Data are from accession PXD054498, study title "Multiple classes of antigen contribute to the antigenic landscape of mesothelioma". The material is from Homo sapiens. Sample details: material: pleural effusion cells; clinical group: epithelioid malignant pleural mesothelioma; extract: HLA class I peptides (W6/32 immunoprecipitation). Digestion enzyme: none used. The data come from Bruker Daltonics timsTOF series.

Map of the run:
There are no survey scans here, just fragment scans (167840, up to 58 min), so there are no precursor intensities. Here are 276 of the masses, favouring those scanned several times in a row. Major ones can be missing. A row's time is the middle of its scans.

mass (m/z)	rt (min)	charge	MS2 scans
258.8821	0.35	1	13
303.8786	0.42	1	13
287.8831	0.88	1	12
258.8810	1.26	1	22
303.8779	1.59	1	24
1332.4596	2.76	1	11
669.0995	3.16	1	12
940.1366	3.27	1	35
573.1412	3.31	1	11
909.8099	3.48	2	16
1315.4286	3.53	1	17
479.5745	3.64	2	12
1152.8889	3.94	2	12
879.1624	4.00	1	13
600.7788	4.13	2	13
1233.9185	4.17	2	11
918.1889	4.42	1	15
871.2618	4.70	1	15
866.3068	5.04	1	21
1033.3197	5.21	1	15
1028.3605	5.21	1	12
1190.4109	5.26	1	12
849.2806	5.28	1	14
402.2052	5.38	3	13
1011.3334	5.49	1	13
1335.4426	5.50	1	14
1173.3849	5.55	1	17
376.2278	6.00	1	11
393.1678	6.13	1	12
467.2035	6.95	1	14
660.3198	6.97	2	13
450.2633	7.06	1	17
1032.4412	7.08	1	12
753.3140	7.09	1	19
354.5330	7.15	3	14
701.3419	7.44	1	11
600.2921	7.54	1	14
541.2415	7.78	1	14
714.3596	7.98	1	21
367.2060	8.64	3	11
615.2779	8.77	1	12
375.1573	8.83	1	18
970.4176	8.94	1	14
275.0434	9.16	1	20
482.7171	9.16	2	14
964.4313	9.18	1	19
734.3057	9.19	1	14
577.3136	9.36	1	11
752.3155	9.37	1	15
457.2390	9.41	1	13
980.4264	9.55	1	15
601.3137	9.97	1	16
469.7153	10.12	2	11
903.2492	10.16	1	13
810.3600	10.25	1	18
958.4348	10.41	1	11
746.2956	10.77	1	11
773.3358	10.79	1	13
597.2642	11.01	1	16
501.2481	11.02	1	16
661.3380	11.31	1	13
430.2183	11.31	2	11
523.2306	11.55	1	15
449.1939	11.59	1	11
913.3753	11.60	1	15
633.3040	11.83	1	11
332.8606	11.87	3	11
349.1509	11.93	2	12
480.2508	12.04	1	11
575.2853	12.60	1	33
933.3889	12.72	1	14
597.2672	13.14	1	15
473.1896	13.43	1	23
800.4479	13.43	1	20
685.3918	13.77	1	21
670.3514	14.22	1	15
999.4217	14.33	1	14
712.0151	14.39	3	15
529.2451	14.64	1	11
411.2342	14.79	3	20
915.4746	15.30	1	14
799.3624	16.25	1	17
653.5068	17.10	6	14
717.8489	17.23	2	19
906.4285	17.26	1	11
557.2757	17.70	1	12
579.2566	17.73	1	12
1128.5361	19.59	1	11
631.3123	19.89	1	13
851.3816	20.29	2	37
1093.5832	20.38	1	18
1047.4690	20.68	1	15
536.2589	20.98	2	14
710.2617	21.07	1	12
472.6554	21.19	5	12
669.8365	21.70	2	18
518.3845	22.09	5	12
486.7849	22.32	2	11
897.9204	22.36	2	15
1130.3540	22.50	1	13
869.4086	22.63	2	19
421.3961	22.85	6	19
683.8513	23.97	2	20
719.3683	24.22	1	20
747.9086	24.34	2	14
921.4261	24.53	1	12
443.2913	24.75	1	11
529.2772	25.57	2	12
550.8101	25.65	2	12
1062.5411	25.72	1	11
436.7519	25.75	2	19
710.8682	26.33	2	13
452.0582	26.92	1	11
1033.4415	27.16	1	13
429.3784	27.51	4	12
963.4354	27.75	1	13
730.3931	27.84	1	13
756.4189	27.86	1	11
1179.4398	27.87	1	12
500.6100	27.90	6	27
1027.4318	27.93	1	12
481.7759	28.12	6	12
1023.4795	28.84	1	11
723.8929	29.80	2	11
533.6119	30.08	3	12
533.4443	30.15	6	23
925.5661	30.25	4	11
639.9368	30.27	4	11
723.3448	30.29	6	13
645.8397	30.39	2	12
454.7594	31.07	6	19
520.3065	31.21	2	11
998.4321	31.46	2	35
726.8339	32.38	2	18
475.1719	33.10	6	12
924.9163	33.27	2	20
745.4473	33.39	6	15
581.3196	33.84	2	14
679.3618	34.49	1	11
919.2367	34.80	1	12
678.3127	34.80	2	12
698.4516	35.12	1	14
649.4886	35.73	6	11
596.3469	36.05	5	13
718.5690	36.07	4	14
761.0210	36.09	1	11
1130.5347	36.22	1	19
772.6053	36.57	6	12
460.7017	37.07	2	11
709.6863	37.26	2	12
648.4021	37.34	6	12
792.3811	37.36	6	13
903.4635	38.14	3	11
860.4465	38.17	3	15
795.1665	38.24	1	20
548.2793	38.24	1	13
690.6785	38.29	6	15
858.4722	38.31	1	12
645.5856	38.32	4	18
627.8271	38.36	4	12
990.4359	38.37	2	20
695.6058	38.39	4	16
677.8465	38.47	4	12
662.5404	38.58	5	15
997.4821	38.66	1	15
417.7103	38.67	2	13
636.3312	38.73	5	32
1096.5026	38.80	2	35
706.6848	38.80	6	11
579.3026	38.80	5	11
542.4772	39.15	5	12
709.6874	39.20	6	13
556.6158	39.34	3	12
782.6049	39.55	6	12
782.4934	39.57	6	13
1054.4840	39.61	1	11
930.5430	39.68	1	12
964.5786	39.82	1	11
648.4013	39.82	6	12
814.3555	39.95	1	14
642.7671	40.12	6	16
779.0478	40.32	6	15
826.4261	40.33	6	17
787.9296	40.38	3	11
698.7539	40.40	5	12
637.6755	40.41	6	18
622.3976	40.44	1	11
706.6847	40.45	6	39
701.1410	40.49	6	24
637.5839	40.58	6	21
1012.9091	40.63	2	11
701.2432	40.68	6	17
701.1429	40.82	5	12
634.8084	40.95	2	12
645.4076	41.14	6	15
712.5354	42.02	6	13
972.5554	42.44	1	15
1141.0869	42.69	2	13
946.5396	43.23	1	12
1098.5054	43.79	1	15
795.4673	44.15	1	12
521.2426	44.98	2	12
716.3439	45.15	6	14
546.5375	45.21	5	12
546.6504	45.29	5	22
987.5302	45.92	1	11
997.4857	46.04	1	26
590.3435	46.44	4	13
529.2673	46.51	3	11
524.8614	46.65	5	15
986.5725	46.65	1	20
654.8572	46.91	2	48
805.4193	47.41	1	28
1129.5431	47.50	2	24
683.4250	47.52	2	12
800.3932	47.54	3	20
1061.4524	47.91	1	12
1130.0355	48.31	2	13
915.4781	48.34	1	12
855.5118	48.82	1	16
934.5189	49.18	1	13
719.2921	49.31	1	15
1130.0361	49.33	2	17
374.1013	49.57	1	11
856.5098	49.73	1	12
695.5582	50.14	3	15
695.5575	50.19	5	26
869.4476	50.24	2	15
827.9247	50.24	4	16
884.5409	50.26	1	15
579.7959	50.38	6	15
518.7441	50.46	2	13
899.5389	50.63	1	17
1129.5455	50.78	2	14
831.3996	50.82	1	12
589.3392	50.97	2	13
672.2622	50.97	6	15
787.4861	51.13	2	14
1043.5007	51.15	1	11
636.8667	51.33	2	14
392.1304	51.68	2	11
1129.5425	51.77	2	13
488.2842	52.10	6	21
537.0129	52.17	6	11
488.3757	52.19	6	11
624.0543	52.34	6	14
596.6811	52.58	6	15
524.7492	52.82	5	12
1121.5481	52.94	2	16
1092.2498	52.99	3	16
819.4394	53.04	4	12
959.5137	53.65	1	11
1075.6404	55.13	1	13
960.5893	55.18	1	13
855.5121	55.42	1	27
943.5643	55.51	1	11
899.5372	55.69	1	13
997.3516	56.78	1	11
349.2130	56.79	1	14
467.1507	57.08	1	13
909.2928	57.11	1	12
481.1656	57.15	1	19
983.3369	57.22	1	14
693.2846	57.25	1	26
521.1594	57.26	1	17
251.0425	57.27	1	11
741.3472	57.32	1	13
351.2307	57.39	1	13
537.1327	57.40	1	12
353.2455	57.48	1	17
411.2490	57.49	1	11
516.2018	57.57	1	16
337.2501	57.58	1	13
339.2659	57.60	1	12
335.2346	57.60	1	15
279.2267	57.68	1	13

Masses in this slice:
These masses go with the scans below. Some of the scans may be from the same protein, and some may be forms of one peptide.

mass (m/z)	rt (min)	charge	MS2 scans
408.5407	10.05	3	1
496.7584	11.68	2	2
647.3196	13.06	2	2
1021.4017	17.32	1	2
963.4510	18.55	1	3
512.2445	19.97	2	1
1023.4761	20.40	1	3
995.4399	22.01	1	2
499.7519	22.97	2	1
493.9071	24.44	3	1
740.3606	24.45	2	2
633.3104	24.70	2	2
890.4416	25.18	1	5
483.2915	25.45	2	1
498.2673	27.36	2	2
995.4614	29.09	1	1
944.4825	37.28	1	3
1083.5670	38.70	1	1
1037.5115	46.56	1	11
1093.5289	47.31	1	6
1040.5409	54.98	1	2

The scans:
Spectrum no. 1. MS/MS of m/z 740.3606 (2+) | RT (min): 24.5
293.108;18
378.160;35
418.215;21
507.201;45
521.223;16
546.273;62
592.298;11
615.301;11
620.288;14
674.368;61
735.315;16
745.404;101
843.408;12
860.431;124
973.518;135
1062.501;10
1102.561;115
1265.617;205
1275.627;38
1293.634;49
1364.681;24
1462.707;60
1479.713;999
What it could be:
- DVYELDAKQGRW [99%]
Source protein: Acid ceramidase (ASAH1, Q13510)
Annotated peaks:
m/z 1479.713: p
m/z 1265.617: y10
m/z 973.518: y8
m/z 860.431: y7
m/z 1102.561: y9
m/z 745.404: y6
m/z 546.273: y4
m/z 674.368: y5
m/z 507.201: b4
m/z 1275.627: b11
m/z 378.160: b3
m/z 1364.681: y11
m/z 418.215: y3
m/z 293.108: int. YE
m/z 521.223: int. YELD
m/z 735.315: b6
m/z 620.288: b5
m/z 843.408: y7-NH3
m/z 592.298: a5
m/z 1062.501: b9

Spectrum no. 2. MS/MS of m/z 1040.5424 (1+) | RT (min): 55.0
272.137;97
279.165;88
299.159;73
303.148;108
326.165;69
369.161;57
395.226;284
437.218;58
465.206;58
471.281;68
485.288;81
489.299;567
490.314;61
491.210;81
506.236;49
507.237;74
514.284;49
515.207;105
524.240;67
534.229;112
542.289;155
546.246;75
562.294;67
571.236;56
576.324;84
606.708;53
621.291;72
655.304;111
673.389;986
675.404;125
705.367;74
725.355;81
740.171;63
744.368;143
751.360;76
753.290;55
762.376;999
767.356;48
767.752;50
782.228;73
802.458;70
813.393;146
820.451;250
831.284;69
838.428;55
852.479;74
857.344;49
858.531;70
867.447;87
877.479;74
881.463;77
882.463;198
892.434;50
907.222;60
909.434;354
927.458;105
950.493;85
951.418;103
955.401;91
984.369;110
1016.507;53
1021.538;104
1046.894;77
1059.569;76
What it could be:
- YGFPSPIFL [99%]
Source protein: Nucleotide sugar transporter SLC35D2 (SLC35D2, Q76EJ3)
Annotated peaks:
m/z 762.376: b7
m/z 673.389: y6
m/z 489.299: y4
m/z 909.434: b8
m/z 395.226: int. PSPI
m/z 820.451: y7
m/z 542.289: int. PSPIF
m/z 744.368: b7-H2O
m/z 534.229: b5-H2O
m/z 279.165: y2
m/z 576.324: y5
m/z 877.479: y8
m/z 802.458: y7-H2O
m/z 437.218: a4
m/z 465.206: b4

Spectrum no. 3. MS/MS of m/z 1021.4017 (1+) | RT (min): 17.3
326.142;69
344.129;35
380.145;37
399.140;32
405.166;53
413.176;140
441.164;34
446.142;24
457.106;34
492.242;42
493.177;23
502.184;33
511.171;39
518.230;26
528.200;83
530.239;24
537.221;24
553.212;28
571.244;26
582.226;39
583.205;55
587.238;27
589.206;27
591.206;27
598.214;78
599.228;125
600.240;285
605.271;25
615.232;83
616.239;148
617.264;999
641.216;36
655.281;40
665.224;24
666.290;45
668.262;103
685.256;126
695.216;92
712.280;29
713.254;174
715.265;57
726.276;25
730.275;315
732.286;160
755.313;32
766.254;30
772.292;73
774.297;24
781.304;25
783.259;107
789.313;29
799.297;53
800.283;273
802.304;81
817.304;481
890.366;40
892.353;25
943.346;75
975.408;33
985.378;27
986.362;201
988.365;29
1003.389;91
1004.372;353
What it could be:
- MASDPNNSW [99%]
Source protein: Histone-lysine N-methyltransferase 2C (KMT2C, Q8NEZ4)
Annotated peaks:
m/z 617.264: y5
m/z 817.304: b8
m/z 1004.372: p-NH3
m/z 730.275: b7
m/z 600.240: y5-NH3
m/z 800.283: b8-NH3
m/z 713.254: b7-NH3
m/z 732.286: y6
m/z 616.239: b6
m/z 413.176: int. PNNS
m/z 1003.389: p-H2O
m/z 802.304: y7-NH3
m/z 598.214: b6-H2O
m/z 326.142: int. PNN
m/z 715.265: y6-NH3
m/z 799.297: b8-H2O
m/z 890.366: y8
m/z 441.164: int. DPNN
m/z 502.184: b5
m/z 789.313: a8
m/z 712.280: b7-H2O

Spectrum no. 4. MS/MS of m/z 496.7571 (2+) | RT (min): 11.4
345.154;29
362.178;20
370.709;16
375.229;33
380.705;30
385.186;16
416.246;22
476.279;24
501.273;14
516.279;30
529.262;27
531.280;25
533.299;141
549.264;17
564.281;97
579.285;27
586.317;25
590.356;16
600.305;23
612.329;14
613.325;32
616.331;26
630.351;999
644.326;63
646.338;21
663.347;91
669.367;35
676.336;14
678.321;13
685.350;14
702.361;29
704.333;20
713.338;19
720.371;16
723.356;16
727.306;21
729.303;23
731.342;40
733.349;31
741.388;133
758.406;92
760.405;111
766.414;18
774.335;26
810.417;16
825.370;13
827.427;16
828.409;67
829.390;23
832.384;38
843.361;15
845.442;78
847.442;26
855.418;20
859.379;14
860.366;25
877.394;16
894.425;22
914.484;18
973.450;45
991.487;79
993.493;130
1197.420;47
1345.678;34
What it could be:
- FSQPGTISR [99%]
Source protein: Histone-lysine N-methyltransferase 2C (KMT2C, Q8NEZ4)
Annotated peaks:
m/z 630.351: y6
m/z 533.299: y5
m/z 741.388: y7-NH3
m/z 758.406: y7
m/z 845.442: y8
m/z 828.409: y8-NH3
m/z 375.229: y3
m/z 613.325: y6-NH3
m/z 516.279: y5-NH3
m/z 345.154: b3-H2O
m/z 476.279: y4
m/z 370.709: y7-H2O++
m/z 827.427: y8-H2O

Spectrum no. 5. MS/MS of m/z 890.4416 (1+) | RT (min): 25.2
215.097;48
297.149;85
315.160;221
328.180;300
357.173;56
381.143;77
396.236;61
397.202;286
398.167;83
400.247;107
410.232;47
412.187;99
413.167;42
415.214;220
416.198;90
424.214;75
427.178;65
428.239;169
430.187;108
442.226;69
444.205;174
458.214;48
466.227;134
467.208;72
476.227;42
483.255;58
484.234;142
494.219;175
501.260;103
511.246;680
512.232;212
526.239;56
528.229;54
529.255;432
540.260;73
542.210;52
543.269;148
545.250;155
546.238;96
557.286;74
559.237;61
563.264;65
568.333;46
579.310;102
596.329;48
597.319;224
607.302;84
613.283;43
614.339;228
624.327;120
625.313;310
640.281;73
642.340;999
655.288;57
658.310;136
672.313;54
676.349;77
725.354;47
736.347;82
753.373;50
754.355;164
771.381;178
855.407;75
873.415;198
What it could be:
- DVISNIET [95%]
Source protein: Transcription factor SOX-9 (SOX9, P48436)
Annotated peaks:
m/z 642.340: b6
m/z 511.246: b5-H2O
m/z 529.255: b5
m/z 625.313: b6-NH3
m/z 328.180: b3
m/z 397.202: b4-H2O
m/z 614.339: a6
m/z 315.160: int. ISN
m/z 415.214: b4
m/z 512.232: b5-NH3
m/z 873.415: p-NH3
m/z 771.381: b7
m/z 444.205: int. SNIE
m/z 428.239: int. ISNI
m/z 754.355: b7-NH3
m/z 545.250: y5-H2O
m/z 658.310: y6-H2O
m/z 624.327: b6-H2O
m/z 501.260: a5
m/z 546.238: y5-NH3
m/z 297.149: int. ISN-H2O
m/z 676.349: y6
m/z 563.264: y5
m/z 357.173: int. NIE
m/z 753.373: b7-H2O
m/z 458.214: y4-H2O
m/z 215.097: b2
m/z 476.227: y4

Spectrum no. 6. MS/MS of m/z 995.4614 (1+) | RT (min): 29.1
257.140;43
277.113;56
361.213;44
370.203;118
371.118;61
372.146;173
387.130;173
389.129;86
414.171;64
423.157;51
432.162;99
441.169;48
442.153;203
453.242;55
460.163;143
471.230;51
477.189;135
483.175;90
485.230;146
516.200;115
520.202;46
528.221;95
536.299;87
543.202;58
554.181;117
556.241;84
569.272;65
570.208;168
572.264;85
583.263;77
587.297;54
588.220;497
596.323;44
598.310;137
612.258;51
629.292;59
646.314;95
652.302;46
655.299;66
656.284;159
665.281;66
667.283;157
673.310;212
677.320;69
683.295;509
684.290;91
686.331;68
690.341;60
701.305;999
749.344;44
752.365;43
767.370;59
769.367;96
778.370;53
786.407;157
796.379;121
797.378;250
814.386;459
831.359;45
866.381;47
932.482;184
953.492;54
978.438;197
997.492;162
What it could be:
- SEDGAQLLY [85%]
- EGSDAQLIY [15%]
Source protein: Histone-lysine N-methyltransferase 2C (KMT2C, Q8NEZ4)
Annotated peaks for the first candidate:
m/z 701.305: b7
m/z 683.295: b7-H2O
m/z 588.220: b6
m/z 814.386: b8
m/z 673.310: a7
m/z 442.153: b5-H2O
m/z 978.438: p-NH3
m/z 372.146: int. DGAQ
m/z 570.208: b6-H2O
m/z 460.163: b5
m/z 796.379: b8-H2O
m/z 370.203: int. GAQL
m/z 432.162: a5
m/z 684.290: b7-H2O iso1
m/z 536.299: y4
m/z 389.129: b4
m/z 371.118: b4-H2O

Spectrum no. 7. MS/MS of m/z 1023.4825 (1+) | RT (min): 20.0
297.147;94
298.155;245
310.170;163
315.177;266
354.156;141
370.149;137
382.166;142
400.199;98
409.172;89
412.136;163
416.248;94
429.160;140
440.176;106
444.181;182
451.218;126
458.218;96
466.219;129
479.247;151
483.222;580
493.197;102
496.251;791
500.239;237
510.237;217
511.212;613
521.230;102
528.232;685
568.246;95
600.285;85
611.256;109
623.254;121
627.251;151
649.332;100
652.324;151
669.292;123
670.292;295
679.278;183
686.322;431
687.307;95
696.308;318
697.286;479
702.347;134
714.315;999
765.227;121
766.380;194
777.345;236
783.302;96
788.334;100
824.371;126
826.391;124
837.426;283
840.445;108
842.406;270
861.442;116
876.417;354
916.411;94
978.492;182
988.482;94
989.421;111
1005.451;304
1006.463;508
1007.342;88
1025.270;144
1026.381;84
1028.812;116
What it could be:
- GEANGVWKY [99%]
Source protein: Transmembrane protein 214 (TMEM214, Q6NUQ4)
Annotated peaks:
m/z 714.315: b7
m/z 496.251: y3
m/z 528.232: b6
m/z 511.212: b6-NH3
m/z 1006.463: p-NH3
m/z 697.286: b7-NH3
m/z 686.322: a7
m/z 696.308: b7-H2O
m/z 1005.451: p-H2O
m/z 837.426: y7
m/z 842.406: b8
m/z 315.177: int. WK
m/z 500.239: a6
m/z 510.237: b6-H2O
m/z 766.380: y6
m/z 310.170: y2
m/z 412.136: b5-NH3
m/z 652.324: y5
m/z 429.160: b5
m/z 824.371: b8-H2O

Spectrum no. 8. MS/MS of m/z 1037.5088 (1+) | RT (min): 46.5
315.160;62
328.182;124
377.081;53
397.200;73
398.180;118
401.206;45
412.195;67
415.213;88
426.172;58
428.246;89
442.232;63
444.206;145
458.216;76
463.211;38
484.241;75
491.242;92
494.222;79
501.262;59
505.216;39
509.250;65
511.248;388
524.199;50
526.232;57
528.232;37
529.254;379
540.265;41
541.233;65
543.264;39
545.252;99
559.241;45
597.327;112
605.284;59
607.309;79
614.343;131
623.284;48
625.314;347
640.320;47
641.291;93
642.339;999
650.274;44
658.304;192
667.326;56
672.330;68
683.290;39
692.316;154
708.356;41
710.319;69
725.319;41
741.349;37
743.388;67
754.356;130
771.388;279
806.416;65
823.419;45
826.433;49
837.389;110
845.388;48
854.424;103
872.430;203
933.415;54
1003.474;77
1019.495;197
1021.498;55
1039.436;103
Relative to scan 5, the neutral mass is about 147.07 Da heavier. Shared peaks include that scan's b3, b4, b5, b6 and b7. Shifted by that mass: scan 5's y4 to 623.284 (y5 here), y5 to 710.319 (y6 here), y6 to 823.419 (y7 here).
What it could be:
- DVISNIETF [99%]
Source protein: Transcription factor SOX-9 (SOX9, P48436)
Annotated peaks:
m/z 642.339: b6
m/z 511.248: b5-H2O
m/z 529.254: b5
m/z 625.314: b6-NH3
m/z 771.388: b7
m/z 872.430: b8
m/z 1019.495: p-H2O
m/z 692.316: y6-H2O
m/z 444.206: int. SNIE
m/z 614.343: a6
m/z 754.356: b7-NH3
m/z 328.182: b3
m/z 854.424: b8-H2O
m/z 491.242: y4-H2O
m/z 428.246: int. ISNI
m/z 415.213: b4
m/z 458.216: int. NIET
m/z 397.200: b4-H2O
m/z 710.319: y6
m/z 743.388: a7
m/z 509.250: y4
m/z 806.416: y7-NH3
m/z 315.160: int. ISN
m/z 501.262: a5
m/z 605.284: y5-H2O
m/z 623.284: y5
m/z 823.419: y7

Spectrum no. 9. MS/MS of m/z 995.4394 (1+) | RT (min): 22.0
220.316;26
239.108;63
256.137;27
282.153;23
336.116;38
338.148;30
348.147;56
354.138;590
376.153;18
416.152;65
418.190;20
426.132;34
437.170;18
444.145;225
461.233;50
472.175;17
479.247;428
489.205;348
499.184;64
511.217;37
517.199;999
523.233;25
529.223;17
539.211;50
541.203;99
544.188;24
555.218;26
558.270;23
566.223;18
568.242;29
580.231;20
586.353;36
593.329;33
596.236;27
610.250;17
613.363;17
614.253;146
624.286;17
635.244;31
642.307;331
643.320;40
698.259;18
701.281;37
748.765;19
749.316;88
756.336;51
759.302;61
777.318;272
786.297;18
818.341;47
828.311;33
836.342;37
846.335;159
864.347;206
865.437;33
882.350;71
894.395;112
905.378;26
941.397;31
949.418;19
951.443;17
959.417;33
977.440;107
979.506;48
What it could be:
- THDYPYSL [99%]
Source protein: Transmembrane protein 214 (TMEM214, Q6NUQ4)
Annotated peaks:
m/z 517.199: b4
m/z 354.138: b3
m/z 479.247: y4
m/z 489.205: a4
m/z 642.307: y5
m/z 777.318: b6
m/z 864.347: b7
m/z 846.335: b7-H2O
m/z 614.253: b5
m/z 894.395: y7
m/z 977.440: p-H2O
m/z 749.316: a6
m/z 416.152: int. HDY
m/z 499.184: b4-H2O
m/z 759.302: b6-H2O
m/z 348.147: int. PYS
m/z 539.211: int. DYPY
m/z 461.233: y4-H2O
m/z 643.320: y5 iso1
m/z 511.217: int. YPYS
m/z 836.342: a7
m/z 596.236: b5-H2O
m/z 376.153: int. DYP

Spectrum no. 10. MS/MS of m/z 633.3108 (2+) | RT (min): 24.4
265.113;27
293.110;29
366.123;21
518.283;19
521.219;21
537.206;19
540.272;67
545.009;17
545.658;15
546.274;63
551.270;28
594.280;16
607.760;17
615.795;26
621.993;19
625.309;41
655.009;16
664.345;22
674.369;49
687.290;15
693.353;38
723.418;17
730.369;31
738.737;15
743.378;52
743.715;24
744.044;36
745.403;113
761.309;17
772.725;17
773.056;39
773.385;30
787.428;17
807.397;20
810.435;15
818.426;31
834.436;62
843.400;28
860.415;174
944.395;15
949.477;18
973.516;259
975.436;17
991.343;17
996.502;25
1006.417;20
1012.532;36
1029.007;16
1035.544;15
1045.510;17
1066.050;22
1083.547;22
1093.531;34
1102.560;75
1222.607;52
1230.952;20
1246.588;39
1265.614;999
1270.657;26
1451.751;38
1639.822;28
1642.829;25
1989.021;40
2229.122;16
Compared with scan 1, the neutral mass is about 214.10 Da lighter. The peaks in common include scan 1's y4, y5, y6, y8 and y9. Moved by the same mass: that scan's b4 to 293.110 (b2 here), b6 to 521.219 (b4 here).
What it could be:
- YELDAKQGRW [99%]
Source protein: Acid ceramidase (ASAH1, Q13510)
Annotated peaks:
m/z 1265.614: p
m/z 973.516: y8
m/z 745.403: y6
m/z 1102.560: y9
m/z 546.274: y4
m/z 674.369: y5
m/z 293.110: b2
m/z 843.400: y7-NH3
m/z 265.113: a2
m/z 521.219: b4

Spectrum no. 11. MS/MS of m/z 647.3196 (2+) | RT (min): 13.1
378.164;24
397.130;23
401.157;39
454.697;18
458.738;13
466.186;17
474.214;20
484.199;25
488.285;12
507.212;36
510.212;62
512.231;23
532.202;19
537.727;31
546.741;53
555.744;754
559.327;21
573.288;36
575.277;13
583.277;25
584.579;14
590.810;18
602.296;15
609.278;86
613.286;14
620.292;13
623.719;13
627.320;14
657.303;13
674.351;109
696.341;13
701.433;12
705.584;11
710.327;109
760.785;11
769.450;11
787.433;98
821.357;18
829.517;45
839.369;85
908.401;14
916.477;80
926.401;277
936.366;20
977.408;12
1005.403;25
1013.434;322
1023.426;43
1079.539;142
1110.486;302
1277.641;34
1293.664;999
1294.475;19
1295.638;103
Relative to scan 1, the neutral mass is about 186.08 Da lighter. The peaks in common include that scan's b3, b4 and b5. Moved by the same mass: scan 1's y5 to 488.285 (y4 here), y6 to 559.327 (y5 here), y7 to 674.351 (y6 here), y8 to 787.433 (y7 here), y9 to 916.477 (y8 here).
What it could be:
- DVYELDAKQGR [90%]
Source protein: Acid ceramidase (ASAH1, Q13510)
Annotated peaks:
m/z 1079.539: y9
m/z 674.351: y6
m/z 787.433: y7
m/z 916.477: y8
m/z 507.212: b4
m/z 378.164: b3
m/z 559.327: y5
m/z 620.292: b5
m/z 458.738: y8++
m/z 488.285: y4

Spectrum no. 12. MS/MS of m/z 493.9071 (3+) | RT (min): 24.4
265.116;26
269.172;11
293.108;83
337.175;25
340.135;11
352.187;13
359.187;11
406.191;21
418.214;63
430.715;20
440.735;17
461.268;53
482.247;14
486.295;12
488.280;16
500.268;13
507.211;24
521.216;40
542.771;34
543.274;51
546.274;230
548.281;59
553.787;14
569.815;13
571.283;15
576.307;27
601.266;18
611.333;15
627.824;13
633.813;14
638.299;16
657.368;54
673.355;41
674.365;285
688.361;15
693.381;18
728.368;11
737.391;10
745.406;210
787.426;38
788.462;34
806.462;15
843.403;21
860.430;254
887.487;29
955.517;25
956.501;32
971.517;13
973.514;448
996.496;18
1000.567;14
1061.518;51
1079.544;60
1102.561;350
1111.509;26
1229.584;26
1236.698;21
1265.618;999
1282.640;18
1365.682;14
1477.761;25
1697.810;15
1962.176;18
The same neutral mass as scan 1, at another charge and at about the same time. The peaks in common include scan 1's y3, y4, y5, y6, y7, y8, y9 and y10.
What it could be:
- DVYELDAKQGRW [99%]
Source protein: Acid ceramidase (ASAH1, Q13510)
Annotated peaks:
m/z 1265.618: y10
m/z 973.514: y8
m/z 1102.561: y9
m/z 674.365: y5
m/z 860.430: y7
m/z 546.274: y4
m/z 745.406: y6
m/z 293.108: int. YE
m/z 418.214: y3
m/z 543.274: y9-NH3++
m/z 521.216: int. YELD
m/z 542.771: y9-H2O++
m/z 956.501: y8-NH3
m/z 265.116: int. YE-CO
m/z 955.517: y8-H2O
m/z 507.211: b4
m/z 406.191: int. YEL
m/z 843.403: y7-NH3
m/z 430.715: y7++
m/z 638.299: b11++
m/z 728.368: y6-NH3

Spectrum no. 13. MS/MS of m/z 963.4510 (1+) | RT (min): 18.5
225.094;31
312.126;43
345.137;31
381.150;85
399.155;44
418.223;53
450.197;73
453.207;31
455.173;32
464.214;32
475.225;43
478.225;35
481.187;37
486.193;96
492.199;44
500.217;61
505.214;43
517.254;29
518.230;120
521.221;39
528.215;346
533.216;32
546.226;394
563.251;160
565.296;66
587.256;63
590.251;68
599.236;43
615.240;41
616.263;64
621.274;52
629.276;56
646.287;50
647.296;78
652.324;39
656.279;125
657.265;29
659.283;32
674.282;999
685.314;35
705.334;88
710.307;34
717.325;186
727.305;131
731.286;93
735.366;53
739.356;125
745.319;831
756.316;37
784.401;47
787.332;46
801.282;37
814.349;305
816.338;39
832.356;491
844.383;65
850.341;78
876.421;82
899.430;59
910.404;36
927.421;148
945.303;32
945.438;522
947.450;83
What it could be:
- SHSSFQASL [99%]
Source protein: Transmembrane protein 214 (TMEM214, Q6NUQ4)
Annotated peaks:
m/z 674.282: b6
m/z 745.319: b7
m/z 945.438: p-H2O
m/z 832.356: b8
m/z 546.226: b5
m/z 528.215: b5-H2O
m/z 814.349: b8-H2O
m/z 717.325: a7
m/z 727.305: b7-H2O
m/z 656.279: b6-H2O
m/z 739.356: y7
m/z 518.230: a5
m/z 381.150: b4-H2O
m/z 876.421: y8
m/z 450.197: int. SSFQ
m/z 565.296: y5
m/z 418.223: y4
m/z 646.287: a6
m/z 399.155: b4
m/z 312.126: b3
m/z 652.324: y6
m/z 225.094: b2
m/z 657.265: b6-NH3

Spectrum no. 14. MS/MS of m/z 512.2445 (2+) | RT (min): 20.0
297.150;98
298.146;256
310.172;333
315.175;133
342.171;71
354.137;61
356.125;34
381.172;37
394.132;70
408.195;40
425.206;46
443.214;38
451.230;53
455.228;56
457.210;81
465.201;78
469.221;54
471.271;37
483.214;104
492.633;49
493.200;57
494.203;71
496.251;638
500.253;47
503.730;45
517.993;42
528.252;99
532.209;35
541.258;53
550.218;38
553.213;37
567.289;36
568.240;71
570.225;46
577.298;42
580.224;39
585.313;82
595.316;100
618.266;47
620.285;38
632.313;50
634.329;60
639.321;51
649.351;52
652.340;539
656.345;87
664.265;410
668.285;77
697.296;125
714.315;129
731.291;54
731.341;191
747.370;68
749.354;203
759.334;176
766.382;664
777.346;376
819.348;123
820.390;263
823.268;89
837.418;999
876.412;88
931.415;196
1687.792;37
The same neutral mass as scan 7, at another charge and at about the same time. Shared peaks include that scan's b7, y2, y3, y6 and y7.
What it could be:
- GEANGVWKY [99%]
Source protein: Transmembrane protein 214 (TMEM214, Q6NUQ4)
Annotated peaks:
m/z 837.418: y7
m/z 766.382: y6
m/z 496.251: y3
m/z 652.340: y5
m/z 310.172: y2
m/z 820.390: y7-NH3
m/z 749.354: y6-NH3
m/z 315.175: int. WK
m/z 714.315: b7
m/z 595.316: y4
m/z 457.210: int. NGVW
m/z 342.171: int. ANGV
m/z 354.137: b4-H2O
m/z 503.730: p-NH3++
m/z 471.271: int. GVWK

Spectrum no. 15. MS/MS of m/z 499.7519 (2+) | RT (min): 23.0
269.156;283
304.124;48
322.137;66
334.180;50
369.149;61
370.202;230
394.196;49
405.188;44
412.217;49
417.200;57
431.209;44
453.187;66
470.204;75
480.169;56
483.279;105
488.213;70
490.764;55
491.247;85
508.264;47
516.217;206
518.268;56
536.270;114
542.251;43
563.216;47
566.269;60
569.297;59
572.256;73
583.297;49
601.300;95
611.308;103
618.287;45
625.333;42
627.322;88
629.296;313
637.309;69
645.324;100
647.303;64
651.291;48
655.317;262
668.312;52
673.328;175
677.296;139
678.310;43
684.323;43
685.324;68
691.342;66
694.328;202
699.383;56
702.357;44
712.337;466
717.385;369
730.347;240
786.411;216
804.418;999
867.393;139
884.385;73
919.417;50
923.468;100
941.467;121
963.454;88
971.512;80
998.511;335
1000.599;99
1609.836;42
What it could be:
- GHSSFITHL [99%]
Source protein: Echinoderm microtubule-associated protein-like 3 (EML3, Q32P44) (or a close relative)
Annotated peaks:
m/z 804.418: y7
m/z 712.337: b7-H2O
m/z 717.385: y6
m/z 629.296: b6
m/z 269.156: y2
m/z 730.347: b7
m/z 370.202: y3
m/z 786.411: y7-H2O
m/z 516.217: b5
m/z 867.393: b8
m/z 941.467: y8
m/z 483.279: y4
m/z 923.468: y8-H2O
m/z 601.300: a6
m/z 491.247: p-NH3++
m/z 488.213: a5
m/z 322.137: int. SSF
m/z 369.149: b4
m/z 699.383: y6-H2O
m/z 304.124: int. SSF-H2O
m/z 702.357: a7

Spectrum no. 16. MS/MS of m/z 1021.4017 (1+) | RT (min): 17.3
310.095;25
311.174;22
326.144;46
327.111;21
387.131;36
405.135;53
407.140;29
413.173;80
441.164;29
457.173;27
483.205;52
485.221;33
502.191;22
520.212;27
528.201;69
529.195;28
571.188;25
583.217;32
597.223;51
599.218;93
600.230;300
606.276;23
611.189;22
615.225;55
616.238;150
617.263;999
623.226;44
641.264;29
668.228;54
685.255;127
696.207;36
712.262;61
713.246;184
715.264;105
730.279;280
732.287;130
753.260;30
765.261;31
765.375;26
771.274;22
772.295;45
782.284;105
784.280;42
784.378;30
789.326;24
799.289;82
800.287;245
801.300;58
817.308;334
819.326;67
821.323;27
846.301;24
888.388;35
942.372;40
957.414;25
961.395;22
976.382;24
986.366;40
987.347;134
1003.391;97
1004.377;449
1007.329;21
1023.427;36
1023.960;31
The same precursor as scan 3 and at about the same time. Recurring here: scan 3's b5, b6, b7, b8, y5 and y6.
What it could be:
- MASDPNNSW [99%]
Source protein: Histone-lysine N-methyltransferase 2C (KMT2C, Q8NEZ4)
Annotated peaks:
m/z 617.263: y5
m/z 1004.377: p-NH3
m/z 817.308: b8
m/z 600.230: y5-NH3
m/z 730.279: b7
m/z 800.287: b8-NH3
m/z 713.246: b7-NH3
m/z 616.238: b6
m/z 732.287: y6
m/z 715.264: y6-NH3
m/z 1003.391: p-H2O
m/z 599.218: b6-NH3
m/z 799.289: b8-H2O
m/z 413.173: int. PNNS
m/z 819.326: y7
m/z 712.262: b7-H2O
m/z 801.300: y7-H2O
m/z 405.135: b4
m/z 326.144: int. PNN
m/z 387.131: b4-H2O
m/z 441.164: int. DPNN
m/z 520.212: y4
m/z 502.191: b5

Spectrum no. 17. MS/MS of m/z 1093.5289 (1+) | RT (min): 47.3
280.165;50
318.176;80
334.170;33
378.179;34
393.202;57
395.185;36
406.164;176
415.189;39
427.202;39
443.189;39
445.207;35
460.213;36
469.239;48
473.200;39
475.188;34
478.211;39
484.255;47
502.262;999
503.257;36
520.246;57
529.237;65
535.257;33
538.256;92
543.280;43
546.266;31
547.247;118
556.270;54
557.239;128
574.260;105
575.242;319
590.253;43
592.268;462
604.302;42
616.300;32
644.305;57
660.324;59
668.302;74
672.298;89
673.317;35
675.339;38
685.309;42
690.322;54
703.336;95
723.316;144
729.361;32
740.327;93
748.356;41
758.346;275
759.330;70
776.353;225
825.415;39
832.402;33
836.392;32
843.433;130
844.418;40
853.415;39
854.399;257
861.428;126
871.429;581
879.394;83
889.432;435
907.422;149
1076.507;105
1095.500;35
What it could be:
- SVFSGNPSIW [99%]
Source protein: Transmembrane protein 214 (TMEM214, Q6NUQ4)
Annotated peaks:
m/z 502.262: y4
m/z 871.429: b9-H2O
m/z 592.268: b6
m/z 889.432: b9
m/z 575.242: b6-NH3
m/z 758.346: b8-H2O
m/z 776.353: b8
m/z 406.164: int. FSGN
m/z 907.422: y8
m/z 861.428: a9
m/z 1076.507: p-NH3
m/z 574.260: b6-H2O
m/z 672.298: b7-NH3
m/z 318.176: y2
m/z 759.330: b8-NH3
m/z 484.255: y4-H2O
m/z 748.356: a8
m/z 478.211: b5
m/z 460.213: b5-H2O
m/z 503.257: y4 iso1
m/z 673.317: y6
m/z 334.170: b3
m/z 616.300: y5

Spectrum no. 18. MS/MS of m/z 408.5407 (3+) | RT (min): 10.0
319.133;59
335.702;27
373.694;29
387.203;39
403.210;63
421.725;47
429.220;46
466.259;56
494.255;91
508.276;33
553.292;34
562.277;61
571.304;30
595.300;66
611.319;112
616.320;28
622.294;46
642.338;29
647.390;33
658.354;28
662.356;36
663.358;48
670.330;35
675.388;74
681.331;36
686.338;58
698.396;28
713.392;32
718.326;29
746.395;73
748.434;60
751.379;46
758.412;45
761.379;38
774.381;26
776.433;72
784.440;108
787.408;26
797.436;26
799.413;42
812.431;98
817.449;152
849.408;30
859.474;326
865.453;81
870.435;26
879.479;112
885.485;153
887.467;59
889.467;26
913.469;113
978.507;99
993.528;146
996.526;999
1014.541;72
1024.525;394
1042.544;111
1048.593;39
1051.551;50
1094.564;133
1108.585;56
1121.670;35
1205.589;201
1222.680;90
What it could be:
- ETNKRYLHY [99%]
Source protein: Intraflagellar transport protein 80 homolog (IFT80, Q9P2H3)
Annotated peaks:
m/z 1024.525: b8-H2O
m/z 993.528: y7
m/z 1094.564: y8
m/z 879.479: y6
m/z 611.319: b5-H2O
m/z 1042.544: b8
m/z 1014.541: a8
m/z 595.300: y4
m/z 887.467: b7-H2O
m/z 319.133: y2
m/z 751.379: y5
m/z 774.381: b6-H2O

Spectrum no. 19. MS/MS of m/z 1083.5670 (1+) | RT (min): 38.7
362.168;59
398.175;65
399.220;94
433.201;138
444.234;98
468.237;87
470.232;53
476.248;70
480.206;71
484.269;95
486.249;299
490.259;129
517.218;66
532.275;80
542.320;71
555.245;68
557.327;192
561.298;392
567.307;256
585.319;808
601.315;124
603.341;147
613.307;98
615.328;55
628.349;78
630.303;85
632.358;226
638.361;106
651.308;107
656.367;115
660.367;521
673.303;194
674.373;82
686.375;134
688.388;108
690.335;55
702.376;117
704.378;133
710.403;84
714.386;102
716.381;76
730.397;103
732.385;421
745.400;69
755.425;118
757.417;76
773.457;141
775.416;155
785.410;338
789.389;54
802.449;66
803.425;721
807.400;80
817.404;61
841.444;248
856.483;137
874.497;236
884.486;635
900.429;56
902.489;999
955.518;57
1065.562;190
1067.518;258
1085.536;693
What it could be:
- EIKDVFAVY [99%]
Source protein: DNA-directed RNA polymerase I subunit RPA1 (POLR1A, O95602)
Annotated peaks:
m/z 902.489: b8
m/z 585.319: b5
m/z 803.425: b7
m/z 884.486: b8-H2O
m/z 732.385: b6
m/z 785.410: b7-H2O
m/z 486.249: b4
m/z 567.307: b5-H2O
m/z 841.444: y7
m/z 874.497: a8
m/z 557.327: a5
m/z 1065.562: p-H2O
m/z 433.201: int. DVFA
m/z 490.259: int. KDVF
m/z 714.386: b6-H2O
m/z 468.237: b4-H2O
m/z 362.168: int. DVF

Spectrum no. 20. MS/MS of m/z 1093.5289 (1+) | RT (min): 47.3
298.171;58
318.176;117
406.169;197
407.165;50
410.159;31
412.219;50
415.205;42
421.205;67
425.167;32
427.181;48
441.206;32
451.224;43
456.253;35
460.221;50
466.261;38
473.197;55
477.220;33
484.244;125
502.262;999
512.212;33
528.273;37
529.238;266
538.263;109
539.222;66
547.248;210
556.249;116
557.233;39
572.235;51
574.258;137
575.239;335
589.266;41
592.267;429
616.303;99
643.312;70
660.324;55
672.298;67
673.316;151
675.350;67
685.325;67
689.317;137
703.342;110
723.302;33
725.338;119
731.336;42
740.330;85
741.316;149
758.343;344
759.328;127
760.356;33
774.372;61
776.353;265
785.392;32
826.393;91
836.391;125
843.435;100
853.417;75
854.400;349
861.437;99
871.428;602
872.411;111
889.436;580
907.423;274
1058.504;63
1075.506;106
Same precursor as scan 17 and at about the same time. The peaks in common include that scan's b6, b8, b9, y2, y4, y5 and y8.
What it could be:
- SVFSGNPSIW [99%]
Source protein: Transmembrane protein 214 (TMEM214, Q6NUQ4)
Annotated peaks:
m/z 502.262: y4
m/z 871.428: b9-H2O
m/z 889.436: b9
m/z 592.267: b6
m/z 758.343: b8-H2O
m/z 575.239: b6-NH3
m/z 907.423: y8
m/z 776.353: b8
m/z 406.169: int. FSGN
m/z 689.317: b7
m/z 574.258: b6-H2O
m/z 759.328: b8-NH3
m/z 484.244: y4-H2O
m/z 318.176: y2
m/z 872.411: b9-NH3
m/z 1075.506: p-H2O
m/z 616.303: y5
m/z 861.437: a9
m/z 672.298: b7-NH3
m/z 421.205: b4
m/z 298.171: int. PSI
m/z 412.219: int. NPSI
m/z 407.165: int. FSGN iso1
m/z 760.356: y7

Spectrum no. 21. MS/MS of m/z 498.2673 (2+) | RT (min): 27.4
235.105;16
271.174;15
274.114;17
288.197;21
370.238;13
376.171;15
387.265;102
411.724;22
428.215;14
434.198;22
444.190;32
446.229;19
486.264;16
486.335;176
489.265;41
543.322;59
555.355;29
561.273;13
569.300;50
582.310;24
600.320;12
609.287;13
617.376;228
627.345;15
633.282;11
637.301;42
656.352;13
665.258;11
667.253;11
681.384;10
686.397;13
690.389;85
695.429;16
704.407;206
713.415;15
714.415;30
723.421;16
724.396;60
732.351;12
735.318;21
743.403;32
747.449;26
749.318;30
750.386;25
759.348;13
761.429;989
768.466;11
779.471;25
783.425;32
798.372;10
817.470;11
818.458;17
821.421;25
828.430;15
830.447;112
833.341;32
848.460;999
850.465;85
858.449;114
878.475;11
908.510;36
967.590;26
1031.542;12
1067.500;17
What it could be: no peptide assigned

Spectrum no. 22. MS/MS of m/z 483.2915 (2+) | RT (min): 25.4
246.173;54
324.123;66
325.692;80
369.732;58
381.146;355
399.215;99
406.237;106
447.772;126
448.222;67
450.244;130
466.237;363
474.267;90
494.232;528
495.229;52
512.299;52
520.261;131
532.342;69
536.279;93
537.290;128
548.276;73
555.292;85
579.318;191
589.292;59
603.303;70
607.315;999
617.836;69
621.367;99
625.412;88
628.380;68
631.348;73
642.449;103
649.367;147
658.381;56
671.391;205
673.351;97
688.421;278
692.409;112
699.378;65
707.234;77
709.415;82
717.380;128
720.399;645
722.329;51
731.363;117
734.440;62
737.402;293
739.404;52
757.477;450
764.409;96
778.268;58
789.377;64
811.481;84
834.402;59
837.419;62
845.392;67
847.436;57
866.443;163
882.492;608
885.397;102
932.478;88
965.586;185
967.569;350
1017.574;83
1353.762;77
What it could be:
- AHDGIILKV [99%]
Source protein: Intraflagellar transport protein 80 homolog (IFT80, Q9P2H3)
Annotated peaks:
m/z 607.315: b6
m/z 720.399: b7
m/z 494.232: b5
m/z 757.477: y7
m/z 466.237: a5
m/z 381.146: b4
m/z 579.318: a6
m/z 447.772: y8++
m/z 692.409: a7
m/z 642.449: y6
m/z 399.215: int. DGII
m/z 495.229: b5 iso1

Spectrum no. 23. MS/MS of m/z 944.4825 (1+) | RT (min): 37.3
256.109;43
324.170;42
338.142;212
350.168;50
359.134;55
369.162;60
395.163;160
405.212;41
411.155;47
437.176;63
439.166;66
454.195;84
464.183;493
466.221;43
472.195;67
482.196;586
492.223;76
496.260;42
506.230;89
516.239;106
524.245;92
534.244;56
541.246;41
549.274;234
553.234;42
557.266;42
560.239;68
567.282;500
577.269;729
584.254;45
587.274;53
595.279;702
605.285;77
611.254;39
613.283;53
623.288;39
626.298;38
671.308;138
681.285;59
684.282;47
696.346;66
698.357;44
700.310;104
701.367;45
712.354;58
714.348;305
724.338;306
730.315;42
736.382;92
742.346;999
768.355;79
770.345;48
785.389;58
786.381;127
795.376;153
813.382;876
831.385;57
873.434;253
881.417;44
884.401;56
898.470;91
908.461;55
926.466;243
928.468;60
What it could be:
- AHEGSIFAL [99%]
Source protein: Echinoderm microtubule-associated protein-like 3 (EML3, Q32P44)
Annotated peaks:
m/z 742.346: b7
m/z 813.382: b8
m/z 577.269: b6-H2O
m/z 595.279: b6
m/z 482.196: b5
m/z 567.282: a6
m/z 464.183: b5-H2O
m/z 724.338: b7-H2O
m/z 714.348: a7
m/z 873.434: y8
m/z 926.466: p-H2O
m/z 338.142: b3
m/z 395.163: b4
m/z 795.376: b8-H2O
m/z 736.382: y7
m/z 454.195: a5
m/z 785.389: a8
m/z 411.155: int. HEGS
m/z 405.212: int. GSIF

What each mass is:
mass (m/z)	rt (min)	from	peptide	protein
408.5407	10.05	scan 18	ETNKRYLHY	IFT80
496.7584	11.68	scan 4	FSQPGTISR	KMT2C
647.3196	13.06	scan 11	DVYELDAKQGR	ASAH1
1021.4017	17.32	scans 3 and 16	MASDPNNSW	KMT2C
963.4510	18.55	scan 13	SHSSFQASL	TMEM214
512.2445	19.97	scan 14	GEANGVWKY	TMEM214
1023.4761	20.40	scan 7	GEANGVWKY	TMEM214
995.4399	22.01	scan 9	THDYPYSL	TMEM214
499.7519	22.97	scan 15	GHSSFITHL	EML3 (or a close relative)
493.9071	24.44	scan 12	DVYELDAKQGRW	ASAH1
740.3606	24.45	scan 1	DVYELDAKQGRW	ASAH1
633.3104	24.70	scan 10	YELDAKQGRW	ASAH1
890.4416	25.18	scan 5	DVISNIET	SOX9
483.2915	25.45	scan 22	AHDGIILKV	IFT80
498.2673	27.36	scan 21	unknown	-
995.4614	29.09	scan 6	SEDGAQLLY	KMT2C
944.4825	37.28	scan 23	AHEGSIFAL	EML3
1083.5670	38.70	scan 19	EIKDVFAVY	POLR1A
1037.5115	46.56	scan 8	DVISNIETF	SOX9
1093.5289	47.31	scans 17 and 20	SVFSGNPSIW	TMEM214
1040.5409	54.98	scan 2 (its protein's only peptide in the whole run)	YGFPSPIFL	SLC35D2 (rests on one peptide)

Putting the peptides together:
- Scans 1, 10, 11 and 12: 3 peptides of Acid ceramidase (ASAH1, Q13510). These scans cover residues 303-314 of its 395 residues.
- Scans 3, 4, 6 and 16: 3 peptides of Histone-lysine N-methyltransferase 2C (KMT2C, Q8NEZ4). These scans cover residues 1387-1395, 1607-1615 and 2116-2124 of its 4911 residues.
- Scans 5 and 8: 2 peptides of Transcription factor SOX-9 (SOX9, P48436). These scans cover residues 281-289 of its 509 residues.
- Scans 7, 9, 13, 14, 17 and 20: 4 peptides of Transmembrane protein 214 (TMEM214, Q6NUQ4). These scans cover residues 39-47, 132-141, 166-173 and 503-511 of its 689 residues.
- Scans 15 and 23: 2 peptides of Echinoderm microtubule-associated protein-like 3 (EML3, Q32P44). These scans cover residues 512-520 and 724-732 of its 896 residues. 1 of the peptides could also come from a close relative.
- Scans 18 and 22: 2 peptides of Intraflagellar transport protein 80 homolog (IFT80, Q9P2H3). These scans cover residues 186-194 and 730-738 of its 777 residues.